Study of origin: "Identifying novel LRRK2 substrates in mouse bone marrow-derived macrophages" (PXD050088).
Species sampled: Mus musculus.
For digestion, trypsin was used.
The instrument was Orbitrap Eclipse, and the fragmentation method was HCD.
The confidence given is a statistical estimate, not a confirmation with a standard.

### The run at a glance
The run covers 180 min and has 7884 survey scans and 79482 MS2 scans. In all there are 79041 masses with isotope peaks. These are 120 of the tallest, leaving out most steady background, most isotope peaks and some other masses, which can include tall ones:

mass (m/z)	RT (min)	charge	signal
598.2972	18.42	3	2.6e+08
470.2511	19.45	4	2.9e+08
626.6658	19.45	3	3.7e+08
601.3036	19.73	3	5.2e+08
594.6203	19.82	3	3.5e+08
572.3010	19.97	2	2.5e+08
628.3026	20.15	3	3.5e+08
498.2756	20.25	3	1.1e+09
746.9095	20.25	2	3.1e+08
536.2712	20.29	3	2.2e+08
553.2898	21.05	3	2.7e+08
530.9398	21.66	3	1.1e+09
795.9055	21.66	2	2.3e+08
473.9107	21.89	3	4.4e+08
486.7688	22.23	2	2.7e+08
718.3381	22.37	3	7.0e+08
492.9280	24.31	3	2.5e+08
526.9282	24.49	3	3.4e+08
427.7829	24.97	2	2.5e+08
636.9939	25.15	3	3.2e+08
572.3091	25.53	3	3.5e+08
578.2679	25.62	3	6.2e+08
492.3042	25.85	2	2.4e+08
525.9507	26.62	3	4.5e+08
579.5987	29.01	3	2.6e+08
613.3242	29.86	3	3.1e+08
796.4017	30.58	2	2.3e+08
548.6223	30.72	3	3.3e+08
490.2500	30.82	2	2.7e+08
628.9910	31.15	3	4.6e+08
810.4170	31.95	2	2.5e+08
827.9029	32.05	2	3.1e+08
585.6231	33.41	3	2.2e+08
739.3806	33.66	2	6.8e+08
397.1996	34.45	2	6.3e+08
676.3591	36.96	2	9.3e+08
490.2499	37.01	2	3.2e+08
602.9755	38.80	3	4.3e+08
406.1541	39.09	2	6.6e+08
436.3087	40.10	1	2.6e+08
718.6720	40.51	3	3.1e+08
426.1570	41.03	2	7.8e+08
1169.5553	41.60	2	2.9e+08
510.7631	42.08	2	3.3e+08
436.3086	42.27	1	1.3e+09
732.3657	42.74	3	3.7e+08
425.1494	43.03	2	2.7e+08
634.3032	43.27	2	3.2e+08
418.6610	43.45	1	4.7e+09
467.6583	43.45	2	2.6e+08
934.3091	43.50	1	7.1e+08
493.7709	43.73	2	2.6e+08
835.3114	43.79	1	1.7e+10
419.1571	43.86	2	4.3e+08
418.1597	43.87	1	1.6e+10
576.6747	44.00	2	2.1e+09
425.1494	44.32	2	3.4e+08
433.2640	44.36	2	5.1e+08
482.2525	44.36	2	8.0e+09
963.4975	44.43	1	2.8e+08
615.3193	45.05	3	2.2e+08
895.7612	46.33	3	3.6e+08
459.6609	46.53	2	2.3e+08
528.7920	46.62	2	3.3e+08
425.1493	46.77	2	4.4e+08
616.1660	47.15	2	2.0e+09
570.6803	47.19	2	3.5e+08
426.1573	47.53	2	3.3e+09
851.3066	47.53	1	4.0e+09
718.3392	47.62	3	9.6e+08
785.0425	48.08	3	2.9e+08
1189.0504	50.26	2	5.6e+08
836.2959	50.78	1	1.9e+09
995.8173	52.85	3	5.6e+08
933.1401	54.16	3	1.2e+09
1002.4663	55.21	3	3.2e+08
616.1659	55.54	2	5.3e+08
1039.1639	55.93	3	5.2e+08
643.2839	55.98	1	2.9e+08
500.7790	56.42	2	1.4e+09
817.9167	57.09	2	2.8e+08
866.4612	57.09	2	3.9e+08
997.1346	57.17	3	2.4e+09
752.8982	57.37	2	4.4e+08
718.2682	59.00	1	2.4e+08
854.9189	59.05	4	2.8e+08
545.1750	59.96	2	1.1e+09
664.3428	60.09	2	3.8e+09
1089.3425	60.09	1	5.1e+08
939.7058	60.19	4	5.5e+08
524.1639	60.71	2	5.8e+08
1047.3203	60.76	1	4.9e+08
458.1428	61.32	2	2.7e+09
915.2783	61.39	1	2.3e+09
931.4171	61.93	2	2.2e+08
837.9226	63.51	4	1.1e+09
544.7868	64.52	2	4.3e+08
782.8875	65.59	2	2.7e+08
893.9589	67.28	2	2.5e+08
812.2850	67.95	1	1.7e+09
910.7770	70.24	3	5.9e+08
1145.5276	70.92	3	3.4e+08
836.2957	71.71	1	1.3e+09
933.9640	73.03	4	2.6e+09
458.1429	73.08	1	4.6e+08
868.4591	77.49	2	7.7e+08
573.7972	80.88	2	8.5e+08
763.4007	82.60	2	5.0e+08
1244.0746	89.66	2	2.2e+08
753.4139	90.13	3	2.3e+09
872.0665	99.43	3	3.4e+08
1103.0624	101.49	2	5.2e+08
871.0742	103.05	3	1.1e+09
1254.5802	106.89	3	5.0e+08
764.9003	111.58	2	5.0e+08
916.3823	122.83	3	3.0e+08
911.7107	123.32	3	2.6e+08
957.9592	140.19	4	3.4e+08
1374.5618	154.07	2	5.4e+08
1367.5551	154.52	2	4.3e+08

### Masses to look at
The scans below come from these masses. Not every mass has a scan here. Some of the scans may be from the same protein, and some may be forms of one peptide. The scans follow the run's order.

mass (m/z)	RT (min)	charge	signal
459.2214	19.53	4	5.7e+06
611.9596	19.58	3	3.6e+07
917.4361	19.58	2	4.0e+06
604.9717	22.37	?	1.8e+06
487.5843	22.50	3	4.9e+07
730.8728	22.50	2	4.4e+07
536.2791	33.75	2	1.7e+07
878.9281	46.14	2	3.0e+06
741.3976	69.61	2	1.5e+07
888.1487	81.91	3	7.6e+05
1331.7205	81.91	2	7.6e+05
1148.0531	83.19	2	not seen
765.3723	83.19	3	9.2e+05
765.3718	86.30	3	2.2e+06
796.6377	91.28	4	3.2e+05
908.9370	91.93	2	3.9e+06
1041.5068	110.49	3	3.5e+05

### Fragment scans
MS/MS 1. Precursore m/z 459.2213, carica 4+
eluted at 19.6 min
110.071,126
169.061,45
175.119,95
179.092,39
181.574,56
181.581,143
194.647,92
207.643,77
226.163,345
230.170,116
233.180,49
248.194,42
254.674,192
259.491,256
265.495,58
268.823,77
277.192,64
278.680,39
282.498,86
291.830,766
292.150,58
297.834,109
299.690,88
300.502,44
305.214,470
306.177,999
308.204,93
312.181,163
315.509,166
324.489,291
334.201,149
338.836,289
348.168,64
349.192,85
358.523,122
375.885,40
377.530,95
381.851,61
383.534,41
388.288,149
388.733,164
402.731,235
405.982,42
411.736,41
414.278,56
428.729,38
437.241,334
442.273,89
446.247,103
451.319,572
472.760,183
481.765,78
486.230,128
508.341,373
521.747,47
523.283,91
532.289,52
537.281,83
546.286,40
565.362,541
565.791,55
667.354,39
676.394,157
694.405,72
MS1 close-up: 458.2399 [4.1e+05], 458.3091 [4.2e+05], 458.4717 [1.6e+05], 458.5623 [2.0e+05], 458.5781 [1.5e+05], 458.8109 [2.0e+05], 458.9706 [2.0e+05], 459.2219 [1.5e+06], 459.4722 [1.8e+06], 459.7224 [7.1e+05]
Likeliest peptide: [+304.2071]-HRS[+79.9663]HS[+79.9663]AEGGK[+304.2071] (prob. 99%)
Source protein: Cyclin-dependent kinase 11B (Cdk11b, P24788)
Fragment annotation:
110.071,126 imm(H)
169.061,45 n/a
175.119,95 n/a
179.092,39 n/a
181.574,56 n/a
181.581,143 n/a
194.647,92 n/a
207.643,77 n/a
226.163,345 y1^2+
230.170,116 n/a
233.180,49 n/a
248.194,42 n/a
254.674,192 y2^2+
259.491,256 n/a
265.495,58 n/a
268.823,77 n/a
277.192,64 n/a
278.680,39 n/a
282.498,86 n/a
291.830,766 n/a
292.150,58 n/a
297.834,109 n/a
299.690,88 b2^2+
300.502,44 n/a
305.214,470 tag ion
306.177,999 n/a
308.204,93 n/a
312.181,163 n/a
315.509,166 n/a
324.489,291 n/a
334.201,149 b3-H3PO4^2+
338.836,289 n/a
348.168,64 n/a
349.192,85 n/a
358.523,122 n/a
375.885,40 n/a
377.530,95 n/a
381.851,61 n/a
383.534,41 n/a
388.288,149 n/a
388.733,164 n/a
402.731,235 b4-H3PO4^2+
405.982,42 n/a
411.736,41 n/a
414.278,56 a1
428.729,38 n/a
437.241,334 n/a
442.273,89 b1
446.247,103 n/a
451.319,572 y1
472.760,183 n/a
481.765,78 n/a
486.230,128 b5-H3PO4^2+
508.341,373 y2
521.747,47 b6-H3PO4^2+
523.283,91 n/a
532.289,52 n/a
537.281,83 n/a
546.286,40 n/a
565.362,541 y3
565.791,55 n/a
667.354,39 n/a
676.394,157 y4-H2O
694.405,72 y4

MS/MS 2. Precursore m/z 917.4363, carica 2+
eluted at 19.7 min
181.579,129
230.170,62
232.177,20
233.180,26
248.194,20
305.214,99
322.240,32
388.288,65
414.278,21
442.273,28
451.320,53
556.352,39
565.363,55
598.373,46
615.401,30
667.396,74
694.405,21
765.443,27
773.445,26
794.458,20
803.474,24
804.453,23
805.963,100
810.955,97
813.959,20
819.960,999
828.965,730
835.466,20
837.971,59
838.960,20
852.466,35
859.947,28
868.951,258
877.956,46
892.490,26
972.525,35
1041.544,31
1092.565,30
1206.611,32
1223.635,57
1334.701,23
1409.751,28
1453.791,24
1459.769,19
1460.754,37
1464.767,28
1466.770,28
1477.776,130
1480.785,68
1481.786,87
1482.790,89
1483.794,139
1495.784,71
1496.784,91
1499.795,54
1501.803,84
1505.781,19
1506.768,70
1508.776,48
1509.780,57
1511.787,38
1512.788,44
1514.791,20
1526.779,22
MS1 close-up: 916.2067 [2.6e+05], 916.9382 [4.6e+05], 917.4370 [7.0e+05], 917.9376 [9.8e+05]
The same neutral mass as scan 1, at another charge and at about the same time. Shared peaks include scan 1's b1, y1, y3 and y4.
Likeliest peptide: [+304.2071]-HRS[+79.9663]HS[+79.9663]AEGGK[+304.2071] (prob. 90%)
Source protein: Cyclin-dependent kinase 11B (Cdk11b, P24788)
Fragment annotation:
181.579,129 n/a
230.170,62 n/a
232.177,20 n/a
233.180,26 n/a
248.194,20 n/a
305.214,99 tag ion
322.240,32 n/a
388.288,65 n/a
414.278,21 a1
442.273,28 b1
451.320,53 y1
556.352,39 n/a
565.363,55 y3
598.373,46 b2
615.401,30 n/a
667.396,74 b3-H3PO4
694.405,21 y4
765.443,27 y5
773.445,26 n/a
794.458,20 n/a
803.474,24 n/a
804.453,23 b4-H3PO4
805.963,100 n/a
810.955,97 n/a
813.959,20 n/a
819.960,999 n/a
828.965,730 n/a
835.466,20 n/a
837.971,59 n/a
838.960,20 n/a
852.466,35 n/a
859.947,28 n/a
868.951,258 n/a
877.956,46 n/a
892.490,26 n/a
972.525,35 n/a
1041.544,31 n/a
1092.565,30 n/a
1206.611,32 n/a
1223.635,57 n/a
1334.701,23 n/a
1409.751,28 n/a
1453.791,24 n/a
1459.769,19 n/a
1460.754,37 n/a
1464.767,28 n/a
1466.770,28 n/a
1477.776,130 n/a
1480.785,68 n/a
1481.786,87 n/a
1482.790,89 n/a
1483.794,139 n/a
1495.784,71 n/a
1496.784,91 n/a
1499.795,54 n/a
1501.803,84 n/a
1505.781,19 n/a
1506.768,70 n/a
1508.776,48 n/a
1509.780,57 n/a
1511.787,38 n/a
1512.788,44 n/a
1514.791,20 n/a
1526.779,22 n/a

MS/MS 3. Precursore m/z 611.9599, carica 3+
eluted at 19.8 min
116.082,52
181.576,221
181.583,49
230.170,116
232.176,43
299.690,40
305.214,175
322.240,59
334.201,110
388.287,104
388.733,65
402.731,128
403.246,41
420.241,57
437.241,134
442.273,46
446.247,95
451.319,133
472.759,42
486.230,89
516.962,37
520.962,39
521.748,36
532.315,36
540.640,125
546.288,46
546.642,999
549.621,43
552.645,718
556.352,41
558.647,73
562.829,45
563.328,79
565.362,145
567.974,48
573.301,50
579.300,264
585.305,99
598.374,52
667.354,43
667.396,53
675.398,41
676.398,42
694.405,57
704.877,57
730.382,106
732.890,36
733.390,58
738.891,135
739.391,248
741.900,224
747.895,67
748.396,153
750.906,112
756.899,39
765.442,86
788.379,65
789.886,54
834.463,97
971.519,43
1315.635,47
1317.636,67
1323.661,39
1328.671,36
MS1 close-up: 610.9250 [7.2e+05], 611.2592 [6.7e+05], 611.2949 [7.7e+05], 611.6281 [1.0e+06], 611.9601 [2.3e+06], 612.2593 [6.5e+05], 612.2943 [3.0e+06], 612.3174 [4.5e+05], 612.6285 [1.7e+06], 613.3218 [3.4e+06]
The same neutral mass as scan 2, in a different charge state and at about the same time. Recurring here: that scan's b1, b2, y1, y3, y4 and y5.
Likeliest peptide: [+304.2071]-HRS[+79.9663]HS[+79.9663]AEGGK[+304.2071] (prob. 99%)
Source protein: Cyclin-dependent kinase 11B (Cdk11b, P24788)
Fragment annotation:
116.082,52 n/a
181.576,221 n/a
181.583,49 n/a
230.170,116 n/a
232.176,43 n/a
299.690,40 b2^2+
305.214,175 tag ion
322.240,59 n/a
334.201,110 b3-H3PO4^2+
388.287,104 n/a
388.733,65 n/a
402.731,128 b4-H3PO4^2+
403.246,41 n/a
420.241,57 n/a
437.241,134 n/a
442.273,46 b1
446.247,95 n/a
451.319,133 y1
472.759,42 n/a
486.230,89 b5-H3PO4^2+
516.962,37 n/a
520.962,39 n/a
521.748,36 b6-H3PO4^2+
532.315,36 n/a
540.640,125 n/a
546.288,46 n/a
546.642,999 n/a
549.621,43 n/a
552.645,718 n/a
556.352,41 n/a
558.647,73 n/a
562.829,45 n/a
563.328,79 n/a
565.362,145 y3
567.974,48 n/a
573.301,50 n/a
579.300,264 p-H3PO4^3+
585.305,99 n/a
598.374,52 b2
667.354,43 n/a
667.396,53 b3-H3PO4
675.398,41 n/a
676.398,42 y4-H2O
694.405,57 y4
704.877,57 n/a
730.382,106 n/a
732.890,36 n/a
733.390,58 n/a
738.891,135 n/a
739.391,248 n/a
741.900,224 n/a
747.895,67 n/a
748.396,153 n/a
750.906,112 n/a
756.899,39 n/a
765.442,86 y5
788.379,65 n/a
789.886,54 n/a
834.463,97 y6-H3PO4
971.519,43 y7-H3PO4
1315.635,47 n/a
1317.636,67 n/a
1323.661,39 n/a
1328.671,36 n/a

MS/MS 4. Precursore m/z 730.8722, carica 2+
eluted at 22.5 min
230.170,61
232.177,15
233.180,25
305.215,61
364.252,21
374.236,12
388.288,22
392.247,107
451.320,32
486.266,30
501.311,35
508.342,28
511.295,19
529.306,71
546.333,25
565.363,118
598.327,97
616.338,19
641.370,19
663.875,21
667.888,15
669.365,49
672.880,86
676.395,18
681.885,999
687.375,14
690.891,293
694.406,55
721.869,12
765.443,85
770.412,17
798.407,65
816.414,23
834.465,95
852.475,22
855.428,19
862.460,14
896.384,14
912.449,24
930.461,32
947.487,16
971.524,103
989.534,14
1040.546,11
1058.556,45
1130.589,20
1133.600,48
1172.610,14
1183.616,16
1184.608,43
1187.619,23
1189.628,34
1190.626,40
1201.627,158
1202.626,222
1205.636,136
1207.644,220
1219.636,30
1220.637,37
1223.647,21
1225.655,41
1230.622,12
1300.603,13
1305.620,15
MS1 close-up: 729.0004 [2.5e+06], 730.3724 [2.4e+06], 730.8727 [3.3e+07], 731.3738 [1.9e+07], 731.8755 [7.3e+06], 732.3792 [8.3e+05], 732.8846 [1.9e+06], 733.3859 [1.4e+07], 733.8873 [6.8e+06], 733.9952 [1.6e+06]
Against scan 1, the neutral mass is about 373.13 Da lighter. Shared peaks include that scan's y1, y2, y3 and y4.
Likeliest peptide: [+304.2071]-SHS[+79.9663]AEGGK[+304.2071] (prob. 98%)
Source protein: Cyclin-dependent kinase 11B (Cdk11b, P24788)
Fragment annotation:
230.170,61 n/a
232.177,15 n/a
233.180,25 n/a
305.215,61 tag ion
364.252,21 a1
374.236,12 n/a
388.288,22 n/a
392.247,107 b1
451.320,32 y1
486.266,30 y7-H3PO4^2+
501.311,35 a2
508.342,28 y2
511.295,19 b2-H2O
529.306,71 b2
546.333,25 n/a
565.363,118 y3
598.327,97 b3-H3PO4
616.338,19 n/a
641.370,19 n/a
663.875,21 n/a
667.888,15 n/a
669.365,49 b4-H3PO4
672.880,86 n/a
676.395,18 y4-H2O
681.885,999 p-H3PO4^2+
687.375,14 n/a
690.891,293 n/a
694.406,55 y4
721.869,12 p-H2O^2+
765.443,85 y5
770.412,17 n/a
798.407,65 b5-H3PO4
816.414,23 n/a
834.465,95 y6-H3PO4
852.475,22 n/a
855.428,19 b6-H3PO4
862.460,14 n/a
896.384,14 b5
912.449,24 b7-H3PO4
930.461,32 n/a
947.487,16 n/a
971.524,103 y7-H3PO4
989.534,14 n/a
1040.546,11 n/a
1058.556,45 n/a
1130.589,20 n/a
1133.600,48 n/a
1172.610,14 n/a
1183.616,16 n/a
1184.608,43 n/a
1187.619,23 n/a
1189.628,34 n/a
1190.626,40 n/a
1201.627,158 n/a
1202.626,222 n/a
1205.636,136 n/a
1207.644,220 n/a
1219.636,30 n/a
1220.637,37 n/a
1223.647,21 n/a
1225.655,41 n/a
1230.622,12 n/a
1300.603,13 n/a
1305.620,15 n/a

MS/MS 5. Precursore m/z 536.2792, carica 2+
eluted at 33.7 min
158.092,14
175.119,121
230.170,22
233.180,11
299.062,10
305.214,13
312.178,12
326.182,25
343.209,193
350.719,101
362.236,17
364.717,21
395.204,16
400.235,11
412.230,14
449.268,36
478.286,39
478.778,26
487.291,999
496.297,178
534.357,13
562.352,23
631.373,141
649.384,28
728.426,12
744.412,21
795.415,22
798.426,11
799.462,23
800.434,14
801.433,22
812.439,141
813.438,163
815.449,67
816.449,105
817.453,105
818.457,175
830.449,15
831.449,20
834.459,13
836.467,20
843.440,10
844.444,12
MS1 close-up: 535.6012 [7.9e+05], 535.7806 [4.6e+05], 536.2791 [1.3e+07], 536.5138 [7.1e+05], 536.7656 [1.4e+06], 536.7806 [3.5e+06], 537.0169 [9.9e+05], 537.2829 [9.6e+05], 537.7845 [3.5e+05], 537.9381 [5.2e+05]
Likeliest peptide: [+304.2071]-GSLS[+79.9663]PAR (prob. 80%)
Source protein: Zinc finger protein 609 (Znf609, Q8BZ47) (or a close relative), if the peptide is right
Fragment annotation:
158.092,14 y1-NH3
175.119,121 y1
230.170,22 n/a
233.180,11 n/a
299.062,10 n/a
305.214,13 tag ion
312.178,12 n/a
326.182,25 y3-NH3
343.209,193 y3
350.719,101 n/a
362.236,17 b1
364.717,21 n/a
395.204,16 n/a
400.235,11 n/a
412.230,14 y4-H3PO4
449.268,36 b2
478.286,39 n/a
478.778,26 n/a
487.291,999 p-H3PO4^2+
496.297,178 n/a
534.357,13 a3
562.352,23 b3
631.373,141 b4-H3PO4
649.384,28 n/a
728.426,12 b5-H3PO4
744.412,21 n/a
795.415,22 n/a
798.426,11 n/a
799.462,23 b6-H3PO4
800.434,14 n/a
801.433,22 n/a
812.439,141 n/a
813.438,163 n/a
815.449,67 n/a
816.449,105 n/a
817.453,105 n/a
818.457,175 n/a
830.449,15 n/a
831.449,20 n/a
834.459,13 n/a
836.467,20 n/a
843.440,10 n/a
844.444,12 n/a

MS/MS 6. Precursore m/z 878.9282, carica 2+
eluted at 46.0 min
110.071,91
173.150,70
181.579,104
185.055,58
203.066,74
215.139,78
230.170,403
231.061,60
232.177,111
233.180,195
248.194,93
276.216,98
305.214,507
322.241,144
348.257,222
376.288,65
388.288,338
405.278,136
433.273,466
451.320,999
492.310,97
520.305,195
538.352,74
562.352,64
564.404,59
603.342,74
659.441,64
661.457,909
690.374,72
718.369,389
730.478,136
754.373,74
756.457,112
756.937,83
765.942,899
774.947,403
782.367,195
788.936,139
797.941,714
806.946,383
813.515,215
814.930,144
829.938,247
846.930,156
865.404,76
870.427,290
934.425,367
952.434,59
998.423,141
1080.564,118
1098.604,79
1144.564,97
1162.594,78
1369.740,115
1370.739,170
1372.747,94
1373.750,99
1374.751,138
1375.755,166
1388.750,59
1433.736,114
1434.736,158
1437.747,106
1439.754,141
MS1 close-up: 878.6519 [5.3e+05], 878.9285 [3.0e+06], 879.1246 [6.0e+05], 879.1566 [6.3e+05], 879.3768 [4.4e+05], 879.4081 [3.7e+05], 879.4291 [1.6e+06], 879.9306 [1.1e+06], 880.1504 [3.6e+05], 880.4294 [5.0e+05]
Likeliest peptide: [+304.2071]-QSM[+15.9949]DM[+15.9949]S[+79.9663]PIK[+304.2071] (prob. 99%)
Source protein: ATP-dependent RNA helicase DHX8 (Dhx8, A2A4P0)
Fragment annotation:
110.071,91 n/a
173.150,70 n/a
181.579,104 n/a
185.055,58 n/a
203.066,74 n/a
215.139,78 n/a
230.170,403 n/a
231.061,60 n/a
232.177,111 n/a
233.180,195 n/a
248.194,93 n/a
276.216,98 n/a
305.214,507 tag ion
322.241,144 n/a
348.257,222 n/a
376.288,65 n/a
388.288,338 n/a
405.278,136 a1
433.273,466 b1
451.320,999 y1
492.310,97 a2
520.305,195 b2
538.352,74 n/a
562.352,64 n/a
564.404,59 y2
603.342,74 b3-CH4SO
659.441,64 n/a
661.457,909 y3
690.374,72 n/a
718.369,389 b4-CH4SO
730.478,136 y4-H3PO4
754.373,74 a4
756.457,112 n/a
756.937,83 n/a
765.942,899 n/a
774.947,403 n/a
782.367,195 b4
788.936,139 n/a
797.941,714 n/a
806.946,383 n/a
813.515,215 n/a
814.930,144 n/a
829.938,247 p-H3PO4^2+
846.930,156 p-CH4SO^2+
865.404,76 b5-CH4SO
870.427,290 n/a
934.425,367 n/a
952.434,59 n/a
998.423,141 b6-H3PO4
1080.564,118 n/a
1098.604,79 n/a
1144.564,97 n/a
1162.594,78 n/a
1369.740,115 n/a
1370.739,170 n/a
1372.747,94 n/a
1373.750,99 n/a
1374.751,138 n/a
1375.755,166 n/a
1388.750,59 n/a
1433.736,114 n/a
1434.736,158 n/a
1437.747,106 n/a
1439.754,141 n/a

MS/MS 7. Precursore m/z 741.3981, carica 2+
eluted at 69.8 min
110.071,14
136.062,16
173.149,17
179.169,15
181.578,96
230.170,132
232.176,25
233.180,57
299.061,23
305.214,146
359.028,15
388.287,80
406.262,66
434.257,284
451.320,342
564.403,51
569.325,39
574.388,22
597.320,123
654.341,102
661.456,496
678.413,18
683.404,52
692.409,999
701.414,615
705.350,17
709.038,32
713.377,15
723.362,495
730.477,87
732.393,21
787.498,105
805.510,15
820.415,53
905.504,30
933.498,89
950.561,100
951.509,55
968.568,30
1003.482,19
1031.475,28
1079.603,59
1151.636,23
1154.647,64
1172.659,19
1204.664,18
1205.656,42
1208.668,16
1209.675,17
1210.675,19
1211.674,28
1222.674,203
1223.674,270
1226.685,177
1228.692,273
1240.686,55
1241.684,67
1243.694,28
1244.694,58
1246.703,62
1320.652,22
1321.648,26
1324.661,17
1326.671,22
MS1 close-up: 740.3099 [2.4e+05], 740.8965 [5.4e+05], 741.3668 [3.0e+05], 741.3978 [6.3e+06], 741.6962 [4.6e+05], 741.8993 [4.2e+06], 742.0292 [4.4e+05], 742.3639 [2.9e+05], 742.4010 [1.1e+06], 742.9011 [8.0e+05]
Likeliest peptide: [+304.2071]-EYGS[+79.9663]PLK[+304.2071] (prob. 99%)
Source protein: Cyclin-dependent kinase 11B (Cdk11b, P24788)
Fragment annotation:
110.071,14 n/a
136.062,16 n/a
173.149,17 n/a
179.169,15 n/a
181.578,96 n/a
230.170,132 n/a
232.176,25 n/a
233.180,57 n/a
299.061,23 n/a
305.214,146 tag ion
359.028,15 n/a
388.287,80 n/a
406.262,66 a1
434.257,284 b1
451.320,342 y1
564.403,51 y2
569.325,39 a2
574.388,22 n/a
597.320,123 b2
654.341,102 b3
661.456,496 y3
678.413,18 n/a
683.404,52 n/a
692.409,999 p-H3PO4^2+
701.414,615 n/a
705.350,17 n/a
709.038,32 n/a
713.377,15 n/a
723.362,495 b4-H3PO4
730.477,87 y4-H3PO4
732.393,21 p-H2O^2+
787.498,105 y5-H3PO4
805.510,15 n/a
820.415,53 b5-H3PO4
905.504,30 n/a
933.498,89 b6-H3PO4
950.561,100 y6-H3PO4
951.509,55 n/a
968.568,30 n/a
1003.482,19 a6
1031.475,28 b6
1079.603,59 n/a
1151.636,23 n/a
1154.647,64 n/a
1172.659,19 n/a
1204.664,18 n/a
1205.656,42 n/a
1208.668,16 n/a
1209.675,17 n/a
1210.675,19 n/a
1211.674,28 n/a
1222.674,203 n/a
1223.674,270 n/a
1226.685,177 n/a
1228.692,273 n/a
1240.686,55 n/a
1241.684,67 n/a
1243.694,28 n/a
1244.694,58 n/a
1246.703,62 n/a
1320.652,22 n/a
1321.648,26 n/a
1324.661,17 n/a
1326.671,22 n/a

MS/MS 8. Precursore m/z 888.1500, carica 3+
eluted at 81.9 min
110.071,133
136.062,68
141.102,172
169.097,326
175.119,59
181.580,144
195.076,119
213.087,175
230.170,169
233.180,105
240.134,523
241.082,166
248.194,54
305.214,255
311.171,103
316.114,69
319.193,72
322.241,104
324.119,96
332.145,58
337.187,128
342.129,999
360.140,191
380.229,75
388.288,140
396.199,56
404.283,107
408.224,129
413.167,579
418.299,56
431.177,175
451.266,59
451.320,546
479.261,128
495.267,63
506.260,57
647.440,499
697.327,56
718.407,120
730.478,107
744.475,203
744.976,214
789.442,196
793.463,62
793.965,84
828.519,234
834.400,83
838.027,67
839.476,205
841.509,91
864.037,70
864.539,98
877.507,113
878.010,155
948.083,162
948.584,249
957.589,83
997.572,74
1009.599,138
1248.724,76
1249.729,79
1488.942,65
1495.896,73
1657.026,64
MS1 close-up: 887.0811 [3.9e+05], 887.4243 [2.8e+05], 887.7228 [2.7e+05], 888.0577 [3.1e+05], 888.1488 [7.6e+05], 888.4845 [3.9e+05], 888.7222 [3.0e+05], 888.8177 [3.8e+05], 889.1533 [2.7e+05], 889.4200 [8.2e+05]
Likeliest peptide: [+42.0106]-SETAPAAPAAPAPVEK[+304.2071]T[+79.9663]PVK[+304.2071] (prob. 90%)
Source protein: Histone H1.3 (H1-3, P43277)
Fragment annotation:
110.071,133 n/a
136.062,68 n/a
141.102,172 internal AP-CO
169.097,326 internal AP
175.119,59 n/a
181.580,144 n/a
195.076,119 n/a
213.087,175 n/a
230.170,169 n/a
233.180,105 n/a
240.134,523 internal APA
241.082,166 b2-H2O
248.194,54 n/a
305.214,255 tag ion
311.171,103 internal APAA
316.114,69 n/a
319.193,72 n/a
322.241,104 n/a
324.119,96 n/a
332.145,58 a3
337.187,128 internal PAAP
342.129,999 b3-H2O
360.140,191 b3
380.229,75 n/a
388.288,140 n/a
396.199,56 n/a
404.283,107 n/a
408.224,129 internal PAAPA
413.167,579 b4-H2O
418.299,56 n/a
431.177,175 b4
451.266,59 n/a
451.320,546 y1
479.261,128 internal PAAPAA
495.267,63 n/a
506.260,57 n/a
647.440,499 y3
697.327,56 n/a
718.407,120 n/a
730.478,107 y4-H3PO4
744.475,203 y8-H3PO4^2+
744.976,214 y8-H3PO4^2+ iso1
789.442,196 n/a
793.463,62 y8^2+
793.965,84 y8^2+ iso1
828.519,234 y10-H3PO4^2+
834.400,83 n/a
838.027,67 n/a
839.476,205 n/a
841.509,91 n/a
864.037,70 y11-H3PO4^2+
864.539,98 y11-H3PO4^2+ iso1
877.507,113 y10^2+
878.010,155 y10^2+ iso1
948.083,162 y13-H3PO4^2+
948.584,249 y13-H3PO4^2+ iso1
957.589,83 n/a
997.572,74 n/a
1009.599,138 n/a
1248.724,76 n/a
1249.729,79 n/a
1488.942,65 n/a
1495.896,73 n/a
1657.026,64 n/a

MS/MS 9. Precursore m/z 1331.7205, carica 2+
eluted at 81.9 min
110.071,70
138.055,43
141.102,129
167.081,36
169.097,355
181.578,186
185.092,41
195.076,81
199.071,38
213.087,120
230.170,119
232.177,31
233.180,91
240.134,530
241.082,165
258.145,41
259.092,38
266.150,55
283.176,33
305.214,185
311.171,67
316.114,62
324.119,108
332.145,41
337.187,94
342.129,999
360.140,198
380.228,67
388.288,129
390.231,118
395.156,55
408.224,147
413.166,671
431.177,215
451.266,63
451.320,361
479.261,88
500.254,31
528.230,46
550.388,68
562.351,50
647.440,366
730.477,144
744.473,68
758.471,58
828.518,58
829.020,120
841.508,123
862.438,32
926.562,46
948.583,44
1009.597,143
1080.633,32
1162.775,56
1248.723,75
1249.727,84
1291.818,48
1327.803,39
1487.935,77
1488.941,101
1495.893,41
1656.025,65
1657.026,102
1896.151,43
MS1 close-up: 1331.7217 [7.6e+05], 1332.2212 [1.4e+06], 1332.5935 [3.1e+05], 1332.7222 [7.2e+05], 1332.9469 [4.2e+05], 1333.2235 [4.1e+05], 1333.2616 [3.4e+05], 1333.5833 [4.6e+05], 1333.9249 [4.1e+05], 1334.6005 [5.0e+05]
Same neutral mass as scan 8, in a different charge state and at about the same time. The peaks in common include that scan's b3, b4, y1 and y3.
Likeliest peptide: [+42.0106]-SETAPAAPAAPAPVEK[+304.2071]T[+79.9663]PVK[+304.2071] (prob. 99%)
Source protein: Histone H1.3 (H1-3, P43277)
Fragment annotation:
110.071,70 n/a
138.055,43 n/a
141.102,129 internal AP-CO
167.081,36 n/a
169.097,355 internal AP
181.578,186 n/a
185.092,41 n/a
195.076,81 n/a
199.071,38 n/a
213.087,120 n/a
230.170,119 n/a
232.177,31 n/a
233.180,91 n/a
240.134,530 internal APA
241.082,165 b2-H2O
258.145,41 n/a
259.092,38 b2
266.150,55 internal PAP
283.176,33 n/a
305.214,185 tag ion
311.171,67 internal APAA
316.114,62 n/a
324.119,108 n/a
332.145,41 a3
337.187,94 internal PAAP
342.129,999 b3-H2O
360.140,198 b3
380.228,67 n/a
388.288,129 n/a
390.231,118 n/a
395.156,55 n/a
408.224,147 internal PAAPA
413.166,671 b4-H2O
431.177,215 b4
451.266,63 n/a
451.320,361 y1
479.261,88 internal PAAPAA
500.254,31 n/a
528.230,46 b5
550.388,68 y2
562.351,50 internal EK[+304.2071]
647.440,366 y3
730.477,144 y4-H3PO4
744.473,68 n/a
758.471,58 internal PVEK[+304.2071]
828.518,58 y10-H3PO4^2+
829.020,120 n/a
841.508,123 n/a
862.438,32 n/a
926.562,46 internal PAPVEK[+304.2071]
948.583,44 n/a
1009.597,143 n/a
1080.633,32 n/a
1162.775,56 y5-H3PO4
1248.723,75 n/a
1249.727,84 n/a
1291.818,48 y6-H3PO4
1327.803,39 n/a
1487.935,77 y8-H3PO4
1488.941,101 y8-H3PO4 iso1
1495.893,41 n/a
1656.025,65 y10-H3PO4
1657.026,102 y10-H3PO4 iso1
1896.151,43 n/a

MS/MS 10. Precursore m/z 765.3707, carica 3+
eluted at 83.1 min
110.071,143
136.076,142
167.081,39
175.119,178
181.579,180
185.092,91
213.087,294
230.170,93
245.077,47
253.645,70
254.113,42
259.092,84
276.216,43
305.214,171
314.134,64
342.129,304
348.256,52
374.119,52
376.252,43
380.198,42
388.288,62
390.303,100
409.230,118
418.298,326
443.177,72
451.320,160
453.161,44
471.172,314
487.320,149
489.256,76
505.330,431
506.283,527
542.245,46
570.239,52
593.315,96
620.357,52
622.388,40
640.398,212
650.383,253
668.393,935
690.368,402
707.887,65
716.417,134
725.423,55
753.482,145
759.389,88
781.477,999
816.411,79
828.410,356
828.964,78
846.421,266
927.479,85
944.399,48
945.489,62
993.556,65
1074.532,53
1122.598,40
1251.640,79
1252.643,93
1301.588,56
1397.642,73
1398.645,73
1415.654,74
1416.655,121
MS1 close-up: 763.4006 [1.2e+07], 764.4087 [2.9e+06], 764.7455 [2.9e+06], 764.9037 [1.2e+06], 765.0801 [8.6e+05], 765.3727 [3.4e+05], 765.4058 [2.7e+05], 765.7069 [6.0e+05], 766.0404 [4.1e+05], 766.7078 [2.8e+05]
Likeliest peptide: [+304.2071]-ISYIPDEEVSS[+79.9663]PSPPHR (prob. 98%)
Source protein: Insulin-like growth factor 2 mRNA-binding protein 2 (Igf2bp2, Q5SF07)
Fragment annotation:
110.071,143 imm(H)
136.076,142 imm(Y)
167.081,39 internal PS-H2O
175.119,178 y1
181.579,180 n/a
185.092,91 internal PS
213.087,294 internal PD
230.170,93 n/a
245.077,47 internal DE
253.645,70 y4^2+
254.113,42 n/a
259.092,84 internal EE
276.216,43 n/a
305.214,171 tag ion
314.134,64 n/a
342.129,304 internal PDE
348.256,52 n/a
374.119,52 internal DEE
376.252,43 n/a
380.198,42 y7-H3PO4^2+
388.288,62 n/a
390.303,100 a1
409.230,118 y3
418.298,326 b1
443.177,72 n/a
451.320,160 n/a
453.161,44 n/a
471.172,314 internal PDEE
487.320,149 b2-H2O
489.256,76 y4-NH3
505.330,431 b2
506.283,527 y4
542.245,46 n/a
570.239,52 internal PDEEV
593.315,96 y5
620.357,52 n/a
622.388,40 n/a
640.398,212 a3
650.383,253 b3-H2O
668.393,935 b3
690.368,402 y6
707.887,65 n/a
716.417,134 n/a
725.423,55 n/a
753.482,145 a4
759.389,88 y7-H3PO4
781.477,999 b4
816.411,79 n/a
828.410,356 n/a
828.964,78 n/a
846.421,266 y8-H3PO4
927.479,85 n/a
944.399,48 y8
945.489,62 y9-H3PO4
993.556,65 b6
1074.532,53 y10-H3PO4
1122.598,40 b7
1251.640,79 b8
1252.643,93 b8 iso1
1301.588,56 n/a
1397.642,73 n/a
1398.645,73 n/a
1415.654,74 y13-H3PO4
1416.655,121 y13-H3PO4 iso1

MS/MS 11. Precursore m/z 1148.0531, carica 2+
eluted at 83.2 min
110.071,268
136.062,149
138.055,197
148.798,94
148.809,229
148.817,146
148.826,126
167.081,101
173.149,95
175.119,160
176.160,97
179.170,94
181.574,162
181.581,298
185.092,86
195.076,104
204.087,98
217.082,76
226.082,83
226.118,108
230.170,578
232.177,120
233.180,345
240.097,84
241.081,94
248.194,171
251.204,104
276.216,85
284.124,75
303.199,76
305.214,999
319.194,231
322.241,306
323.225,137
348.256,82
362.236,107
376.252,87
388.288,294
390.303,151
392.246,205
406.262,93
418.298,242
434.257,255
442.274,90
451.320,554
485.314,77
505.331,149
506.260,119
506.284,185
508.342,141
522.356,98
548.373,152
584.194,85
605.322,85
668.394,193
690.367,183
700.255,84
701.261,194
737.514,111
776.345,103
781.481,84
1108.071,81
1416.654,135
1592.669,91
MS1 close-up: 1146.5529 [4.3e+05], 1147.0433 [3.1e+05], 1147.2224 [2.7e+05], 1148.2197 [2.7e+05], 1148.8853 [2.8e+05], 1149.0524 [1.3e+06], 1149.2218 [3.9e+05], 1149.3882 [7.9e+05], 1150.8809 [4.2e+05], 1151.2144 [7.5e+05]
Likeliest peptide: [+304.2071]-ISYIPDEEVSS[+79.9663]PSPPHR picked at isotope +1 (prob. 60%); else [+304.2071]-ISYIPDEEVS[+79.9663]SPSPPHR picked at isotope +1 (prob. 15%)
Source protein: Insulin-like growth factor 2 mRNA-binding protein 2 (Igf2bp2, Q5SF07), if the peptide is right
Fragment annotation (best match):
110.071,268 imm(H)
136.062,149 n/a
138.055,197 n/a
148.798,94 n/a
148.809,229 n/a
148.817,146 n/a
148.826,126 n/a
167.081,101 n/a
173.149,95 n/a
175.119,160 y1
176.160,97 n/a
179.170,94 n/a
181.574,162 n/a
181.581,298 n/a
185.092,86 n/a
195.076,104 n/a
204.087,98 n/a
217.082,76 n/a
226.082,83 n/a
226.118,108 n/a
230.170,578 n/a
232.177,120 n/a
233.180,345 n/a
240.097,84 n/a
241.081,94 n/a
248.194,171 n/a
251.204,104 n/a
276.216,85 n/a
284.124,75 n/a
303.199,76 n/a
305.214,999 tag ion
319.194,231 n/a
322.241,306 n/a
323.225,137 n/a
348.256,82 n/a
362.236,107 n/a
376.252,87 n/a
388.288,294 n/a
390.303,151 a1
392.246,205 n/a
406.262,93 n/a
418.298,242 b1
434.257,255 n/a
442.274,90 n/a
451.320,554 n/a
485.314,77 n/a
505.331,149 b2
506.260,119 n/a
506.284,185 y4
508.342,141 n/a
522.356,98 n/a
548.373,152 n/a
584.194,85 n/a
605.322,85 n/a
668.394,193 b3
690.367,183 y6
700.255,84 n/a
701.261,194 n/a
737.514,111 n/a
776.345,103 n/a
781.481,84 b4
1108.071,81 n/a
1416.654,135 n/a
1592.669,91 n/a

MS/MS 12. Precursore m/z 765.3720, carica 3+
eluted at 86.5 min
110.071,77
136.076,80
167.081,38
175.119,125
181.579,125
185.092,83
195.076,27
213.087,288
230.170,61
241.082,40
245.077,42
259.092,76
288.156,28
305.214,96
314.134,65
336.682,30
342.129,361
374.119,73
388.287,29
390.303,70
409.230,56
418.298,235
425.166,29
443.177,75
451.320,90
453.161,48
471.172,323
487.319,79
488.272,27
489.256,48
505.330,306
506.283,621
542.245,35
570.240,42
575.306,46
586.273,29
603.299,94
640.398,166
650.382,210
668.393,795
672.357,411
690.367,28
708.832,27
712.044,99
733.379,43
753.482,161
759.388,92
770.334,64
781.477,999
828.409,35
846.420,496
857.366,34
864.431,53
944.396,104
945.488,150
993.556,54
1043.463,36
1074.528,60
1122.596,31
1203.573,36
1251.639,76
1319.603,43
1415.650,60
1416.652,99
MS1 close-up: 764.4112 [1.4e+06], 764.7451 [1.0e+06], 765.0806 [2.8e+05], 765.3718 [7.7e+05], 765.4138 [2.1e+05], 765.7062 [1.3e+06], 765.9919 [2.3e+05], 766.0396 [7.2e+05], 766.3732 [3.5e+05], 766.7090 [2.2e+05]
Same precursor as scan 10, but 3 min later. A modification may sit on another residue here, which would move the fragments between the two sites. Shared peaks include that scan's b4, b6, b7, b8, y1, y3, y4 and y8.
Likeliest peptide: [+304.2071]-ISYIPDEEVSSPS[+79.9663]PPHR (prob. 99%)
Source protein: Insulin-like growth factor 2 mRNA-binding protein 2 (Igf2bp2, Q5SF07)
Fragment annotation:
110.071,77 imm(H)
136.076,80 imm(Y)
167.081,38 internal SP-H2O
175.119,125 y1
181.579,125 n/a
185.092,83 internal SP
195.076,27 n/a
213.087,288 internal PD
230.170,61 n/a
241.082,40 internal EE-H2O
245.077,42 internal DE
259.092,76 internal EE
288.156,28 y5-H3PO4^2+
305.214,96 tag ion
314.134,65 n/a
336.682,30 y6-H3PO4^2+
342.129,361 internal PDE
374.119,73 internal DEE
388.287,29 n/a
390.303,70 a1
409.230,56 y3
418.298,235 b1
425.166,29 n/a
443.177,75 n/a
451.320,90 n/a
453.161,48 n/a
471.172,323 internal PDEE
487.319,79 b2-H2O
488.272,27 y4-H2O
489.256,48 y4-NH3
505.330,306 b2
506.283,621 y4
542.245,35 n/a
570.240,42 internal PDEEV
575.306,46 y5-H3PO4
586.273,29 n/a
603.299,94 n/a
640.398,166 a3
650.382,210 b3-H2O
668.393,795 b3
672.357,411 y6-H3PO4
690.367,28 n/a
708.832,27 n/a
712.044,99 n/a
733.379,43 n/a
753.482,161 a4
759.388,92 y7-H3PO4
770.334,64 y6
781.477,999 b4
828.409,35 n/a
846.420,496 y8-H3PO4
857.366,34 y7
864.431,53 n/a
944.396,104 y8
945.488,150 y9-H3PO4
993.556,54 b6
1043.463,36 y9
1074.528,60 y10-H3PO4
1122.596,31 b7
1203.573,36 y11-H3PO4
1251.639,76 b8
1319.603,43 n/a
1415.650,60 y13-H3PO4
1416.652,99 y13-H3PO4 iso1

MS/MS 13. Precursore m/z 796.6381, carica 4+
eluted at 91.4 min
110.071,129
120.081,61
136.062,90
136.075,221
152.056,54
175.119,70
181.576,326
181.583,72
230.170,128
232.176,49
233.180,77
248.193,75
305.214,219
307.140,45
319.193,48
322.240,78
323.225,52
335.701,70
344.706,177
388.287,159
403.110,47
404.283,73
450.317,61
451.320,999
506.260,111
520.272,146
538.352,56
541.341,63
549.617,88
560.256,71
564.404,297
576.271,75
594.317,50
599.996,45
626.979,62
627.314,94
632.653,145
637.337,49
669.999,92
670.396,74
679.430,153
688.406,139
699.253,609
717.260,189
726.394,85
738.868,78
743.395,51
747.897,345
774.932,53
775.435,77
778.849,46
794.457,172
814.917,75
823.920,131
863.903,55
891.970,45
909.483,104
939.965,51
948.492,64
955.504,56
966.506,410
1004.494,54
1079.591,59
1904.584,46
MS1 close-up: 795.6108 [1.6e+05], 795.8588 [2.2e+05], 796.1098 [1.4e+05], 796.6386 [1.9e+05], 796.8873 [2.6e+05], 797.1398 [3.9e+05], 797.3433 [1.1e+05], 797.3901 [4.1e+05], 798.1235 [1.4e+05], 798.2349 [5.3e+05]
Likeliest peptide: [+304.2071]-RGTS[+79.9663]PRPPEGGLGYS[+79.9663]QLGDDDLK[+304.2071] (prob. 50%); else [+304.2071]-RGTS[+79.9663]PRPPEGGLGY[+79.9663]SQLGDDDLK[+304.2071] (prob. 40%)
Source protein: Cyclin-dependent kinase 11B (Cdk11b, P24788)
Fragment annotation (best match):
110.071,129 n/a
120.081,61 n/a
136.062,90 n/a
136.075,221 imm(Y)
152.056,54 n/a
175.119,70 n/a
181.576,326 n/a
181.583,72 n/a
230.170,128 n/a
232.176,49 n/a
233.180,77 n/a
248.193,75 n/a
305.214,219 tag ion
307.140,45 n/a
319.193,48 n/a
322.240,78 n/a
323.225,52 n/a
335.701,70 n/a
344.706,177 b4-H3PO4^2+
388.287,159 n/a
403.110,47 internal GDDD
404.283,73 n/a
450.317,61 n/a
451.320,999 y1
506.260,111 n/a
520.272,146 b6^2+
538.352,56 n/a
541.341,63 n/a
549.617,88 b13^3+
560.256,71 n/a
564.404,297 y2
576.271,75 n/a
594.317,50 n/a
599.996,45 n/a
626.979,62 n/a
627.314,94 n/a
632.653,145 n/a
637.337,49 n/a
669.999,92 n/a
670.396,74 n/a
679.430,153 y3
688.406,139 b4-H3PO4
699.253,609 n/a
717.260,189 n/a
726.394,85 n/a
738.868,78 b11^2+
743.395,51 n/a
747.897,345 n/a
774.932,53 b13-H3PO4^2+
775.435,77 b13-H3PO4^2+ iso1
778.849,46 n/a
794.457,172 y4
814.917,75 b13-H2O^2+
823.920,131 b13^2+
863.903,55 n/a
891.970,45 n/a
909.483,104 y5
939.965,51 b15-H3PO4^2+
948.492,64 y6-H2O
955.504,56 n/a
966.506,410 y6
1004.494,54 n/a
1079.591,59 y7
1904.584,46 n/a

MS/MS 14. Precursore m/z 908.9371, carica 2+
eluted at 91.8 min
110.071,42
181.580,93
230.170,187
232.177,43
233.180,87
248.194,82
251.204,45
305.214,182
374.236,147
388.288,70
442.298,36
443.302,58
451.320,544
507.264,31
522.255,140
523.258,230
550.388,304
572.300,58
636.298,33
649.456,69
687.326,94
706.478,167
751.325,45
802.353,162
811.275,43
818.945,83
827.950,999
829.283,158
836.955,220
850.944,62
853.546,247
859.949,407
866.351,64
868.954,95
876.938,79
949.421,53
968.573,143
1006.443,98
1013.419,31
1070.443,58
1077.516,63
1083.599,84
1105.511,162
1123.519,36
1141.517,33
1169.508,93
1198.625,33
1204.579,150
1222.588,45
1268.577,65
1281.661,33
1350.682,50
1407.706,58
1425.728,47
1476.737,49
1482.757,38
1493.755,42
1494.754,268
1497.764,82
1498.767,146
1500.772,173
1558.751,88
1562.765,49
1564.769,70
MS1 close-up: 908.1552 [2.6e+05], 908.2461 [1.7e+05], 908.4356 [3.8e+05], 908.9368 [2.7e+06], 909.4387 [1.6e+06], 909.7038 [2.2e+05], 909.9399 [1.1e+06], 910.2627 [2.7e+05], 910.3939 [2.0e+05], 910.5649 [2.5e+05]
Likeliest peptide: [+304.2071]-S[+79.9663]M[+15.9949]DDDFGVVK[+304.2071] (prob. 99%)
Source protein: Segment polarity protein dishevelled homolog DVL-3 (Dvl3, Q61062)
Fragment annotation:
110.071,42 n/a
181.580,93 n/a
230.170,187 n/a
232.177,43 n/a
233.180,87 n/a
248.194,82 n/a
251.204,45 n/a
305.214,182 tag ion
374.236,147 n/a
388.288,70 n/a
442.298,36 n/a
443.302,58 n/a
451.320,544 y1
507.264,31 n/a
522.255,140 n/a
523.258,230 n/a
550.388,304 y2
572.300,58 n/a
636.298,33 b3-H3PO4
649.456,69 y3
687.326,94 n/a
706.478,167 y4
751.325,45 b4-H3PO4
802.353,162 n/a
811.275,43 n/a
818.945,83 n/a
827.950,999 n/a
829.283,158 n/a
836.955,220 n/a
850.944,62 n/a
853.546,247 y5
859.949,407 p-H3PO4^2+
866.351,64 b5-H3PO4
868.954,95 n/a
876.938,79 p-CH4SO^2+
949.421,53 n/a
968.573,143 y6
1006.443,98 n/a
1013.419,31 b6-H3PO4
1070.443,58 b7-H3PO4
1077.516,63 n/a
1083.599,84 y7
1105.511,162 n/a
1123.519,36 n/a
1141.517,33 n/a
1169.508,93 b8-H3PO4
1198.625,33 y8
1204.579,150 n/a
1222.588,45 n/a
1268.577,65 b9-H3PO4
1281.661,33 y9-CH4SO
1350.682,50 n/a
1407.706,58 n/a
1425.728,47 n/a
1476.737,49 n/a
1482.757,38 n/a
1493.755,42 n/a
1494.754,268 n/a
1497.764,82 n/a
1498.767,146 n/a
1500.772,173 n/a
1558.751,88 n/a
1562.765,49 n/a
1564.769,70 n/a

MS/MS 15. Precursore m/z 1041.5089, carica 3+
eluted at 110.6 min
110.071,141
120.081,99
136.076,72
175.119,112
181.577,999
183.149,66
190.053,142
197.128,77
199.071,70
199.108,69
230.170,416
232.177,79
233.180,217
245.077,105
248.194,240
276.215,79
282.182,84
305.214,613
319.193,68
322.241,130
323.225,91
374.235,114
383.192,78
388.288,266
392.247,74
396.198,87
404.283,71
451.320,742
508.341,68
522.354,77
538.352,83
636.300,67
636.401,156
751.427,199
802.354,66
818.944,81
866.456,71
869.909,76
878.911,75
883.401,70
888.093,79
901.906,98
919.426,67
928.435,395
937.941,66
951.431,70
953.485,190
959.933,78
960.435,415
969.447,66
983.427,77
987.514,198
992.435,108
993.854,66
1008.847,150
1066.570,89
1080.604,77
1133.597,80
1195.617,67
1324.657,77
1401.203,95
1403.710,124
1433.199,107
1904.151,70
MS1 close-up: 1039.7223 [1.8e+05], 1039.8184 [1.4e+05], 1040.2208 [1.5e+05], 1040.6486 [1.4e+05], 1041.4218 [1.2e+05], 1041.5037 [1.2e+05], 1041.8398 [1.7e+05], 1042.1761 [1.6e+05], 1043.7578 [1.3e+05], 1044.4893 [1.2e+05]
Likeliest peptide: [+304.2071]-S[+79.9663]M[+15.9949]DDDFGVVK[+304.2071]EEISDDNAK[+304.2071] (prob. 99%)
Source protein: Segment polarity protein dishevelled homolog DVL-3 (Dvl3, Q61062)
Fragment annotation:
110.071,141 n/a
120.081,99 imm(F)
136.076,72 n/a
175.119,112 n/a
181.577,999 n/a
183.149,66 n/a
190.053,142 n/a
197.128,77 n/a
199.071,70 n/a
199.108,69 n/a
230.170,416 n/a
232.177,79 n/a
233.180,217 n/a
245.077,105 n/a
248.194,240 n/a
276.215,79 n/a
282.182,84 n/a
305.214,613 tag ion
319.193,68 n/a
322.241,130 n/a
323.225,91 n/a
374.235,114 n/a
383.192,78 n/a
388.288,266 n/a
392.247,74 n/a
396.198,87 n/a
404.283,71 n/a
451.320,742 y1
508.341,68 n/a
522.354,77 y2
538.352,83 n/a
636.300,67 b3-H3PO4
636.401,156 y3
751.427,199 y4
802.354,66 n/a
818.944,81 n/a
866.456,71 y5
869.909,76 n/a
878.911,75 n/a
883.401,70 n/a
888.093,79 n/a
901.906,98 n/a
919.426,67 n/a
928.435,395 n/a
937.941,66 n/a
951.431,70 n/a
953.485,190 y6
959.933,78 n/a
960.435,415 n/a
969.447,66 n/a
983.427,77 n/a
987.514,198 n/a
992.435,108 n/a
993.854,66 n/a
1008.847,150 p-H3PO4^3+
1066.570,89 y7
1080.604,77 n/a
1133.597,80 n/a
1195.617,67 y8
1324.657,77 y9
1401.203,95 n/a
1403.710,124 n/a
1433.199,107 n/a
1904.151,70 n/a

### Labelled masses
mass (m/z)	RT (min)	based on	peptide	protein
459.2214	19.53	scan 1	[+304.2071]-HRS[+79.9663]HS[+79.9663]AEGGK[+304.2071]	Cdk11b
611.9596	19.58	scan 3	[+304.2071]-HRS[+79.9663]HS[+79.9663]AEGGK[+304.2071]	Cdk11b
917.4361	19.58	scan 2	[+304.2071]-HRS[+79.9663]HS[+79.9663]AEGGK[+304.2071]	Cdk11b
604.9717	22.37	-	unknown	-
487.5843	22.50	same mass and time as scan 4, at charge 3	[+304.2071]-SHS[+79.9663]AEGGK[+304.2071]	Cdk11b
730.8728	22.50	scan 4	[+304.2071]-SHS[+79.9663]AEGGK[+304.2071]	Cdk11b
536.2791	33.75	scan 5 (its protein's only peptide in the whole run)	[+304.2071]-GSLS[+79.9663]PAR (uncertain)	Znf609 (or a close relative), if the peptide is right (rests on one peptide)
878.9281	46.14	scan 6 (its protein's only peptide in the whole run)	[+304.2071]-QSM[+15.9949]DM[+15.9949]S[+79.9663]PIK[+304.2071]	Dhx8 (rests on one peptide)
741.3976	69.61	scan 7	[+304.2071]-EYGS[+79.9663]PLK[+304.2071]	Cdk11b
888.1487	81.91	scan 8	[+42.0106]-SETAPAAPAAPAPVEK[+304.2071]T[+79.9663]PVK[+304.2071]	H1-3
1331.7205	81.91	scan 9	[+42.0106]-SETAPAAPAAPAPVEK[+304.2071]T[+79.9663]PVK[+304.2071]	H1-3
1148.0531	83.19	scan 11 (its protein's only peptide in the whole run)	[+304.2071]-ISYIPDEEVSS[+79.9663]PSPPHR picked at isotope +1 (uncertain)	Igf2bp2, if the peptide is right (rests on one peptide)
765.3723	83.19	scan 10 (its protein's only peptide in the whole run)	[+304.2071]-ISYIPDEEVSS[+79.9663]PSPPHR	Igf2bp2 (rests on one peptide)
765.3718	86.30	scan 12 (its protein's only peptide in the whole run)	[+304.2071]-ISYIPDEEVSSPS[+79.9663]PPHR	Igf2bp2 (rests on one peptide)
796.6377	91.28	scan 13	[+304.2071]-RGTS[+79.9663]PRPPEGGLGYS[+79.9663]QLGDDDLK[+304.2071] (site uncertain)	Cdk11b
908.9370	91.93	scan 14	[+304.2071]-S[+79.9663]M[+15.9949]DDDFGVVK[+304.2071]	Dvl3
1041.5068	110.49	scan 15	[+304.2071]-S[+79.9663]M[+15.9949]DDDFGVVK[+304.2071]EEISDDNAK[+304.2071]	Dvl3

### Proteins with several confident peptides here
- Scans 1, 2, 3, 4, 7 and 13: 4 peptides of Cyclin-dependent kinase 11B (Cdk11b, P24788). These scans cover residues 111-120, 575-581 and 738-760 of its 784 residues.
- Scans 14 and 15: 2 peptides of Segment polarity protein dishevelled homolog DVL-3 (Dvl3, Q61062). These scans cover residues 48-66 of its 716 residues.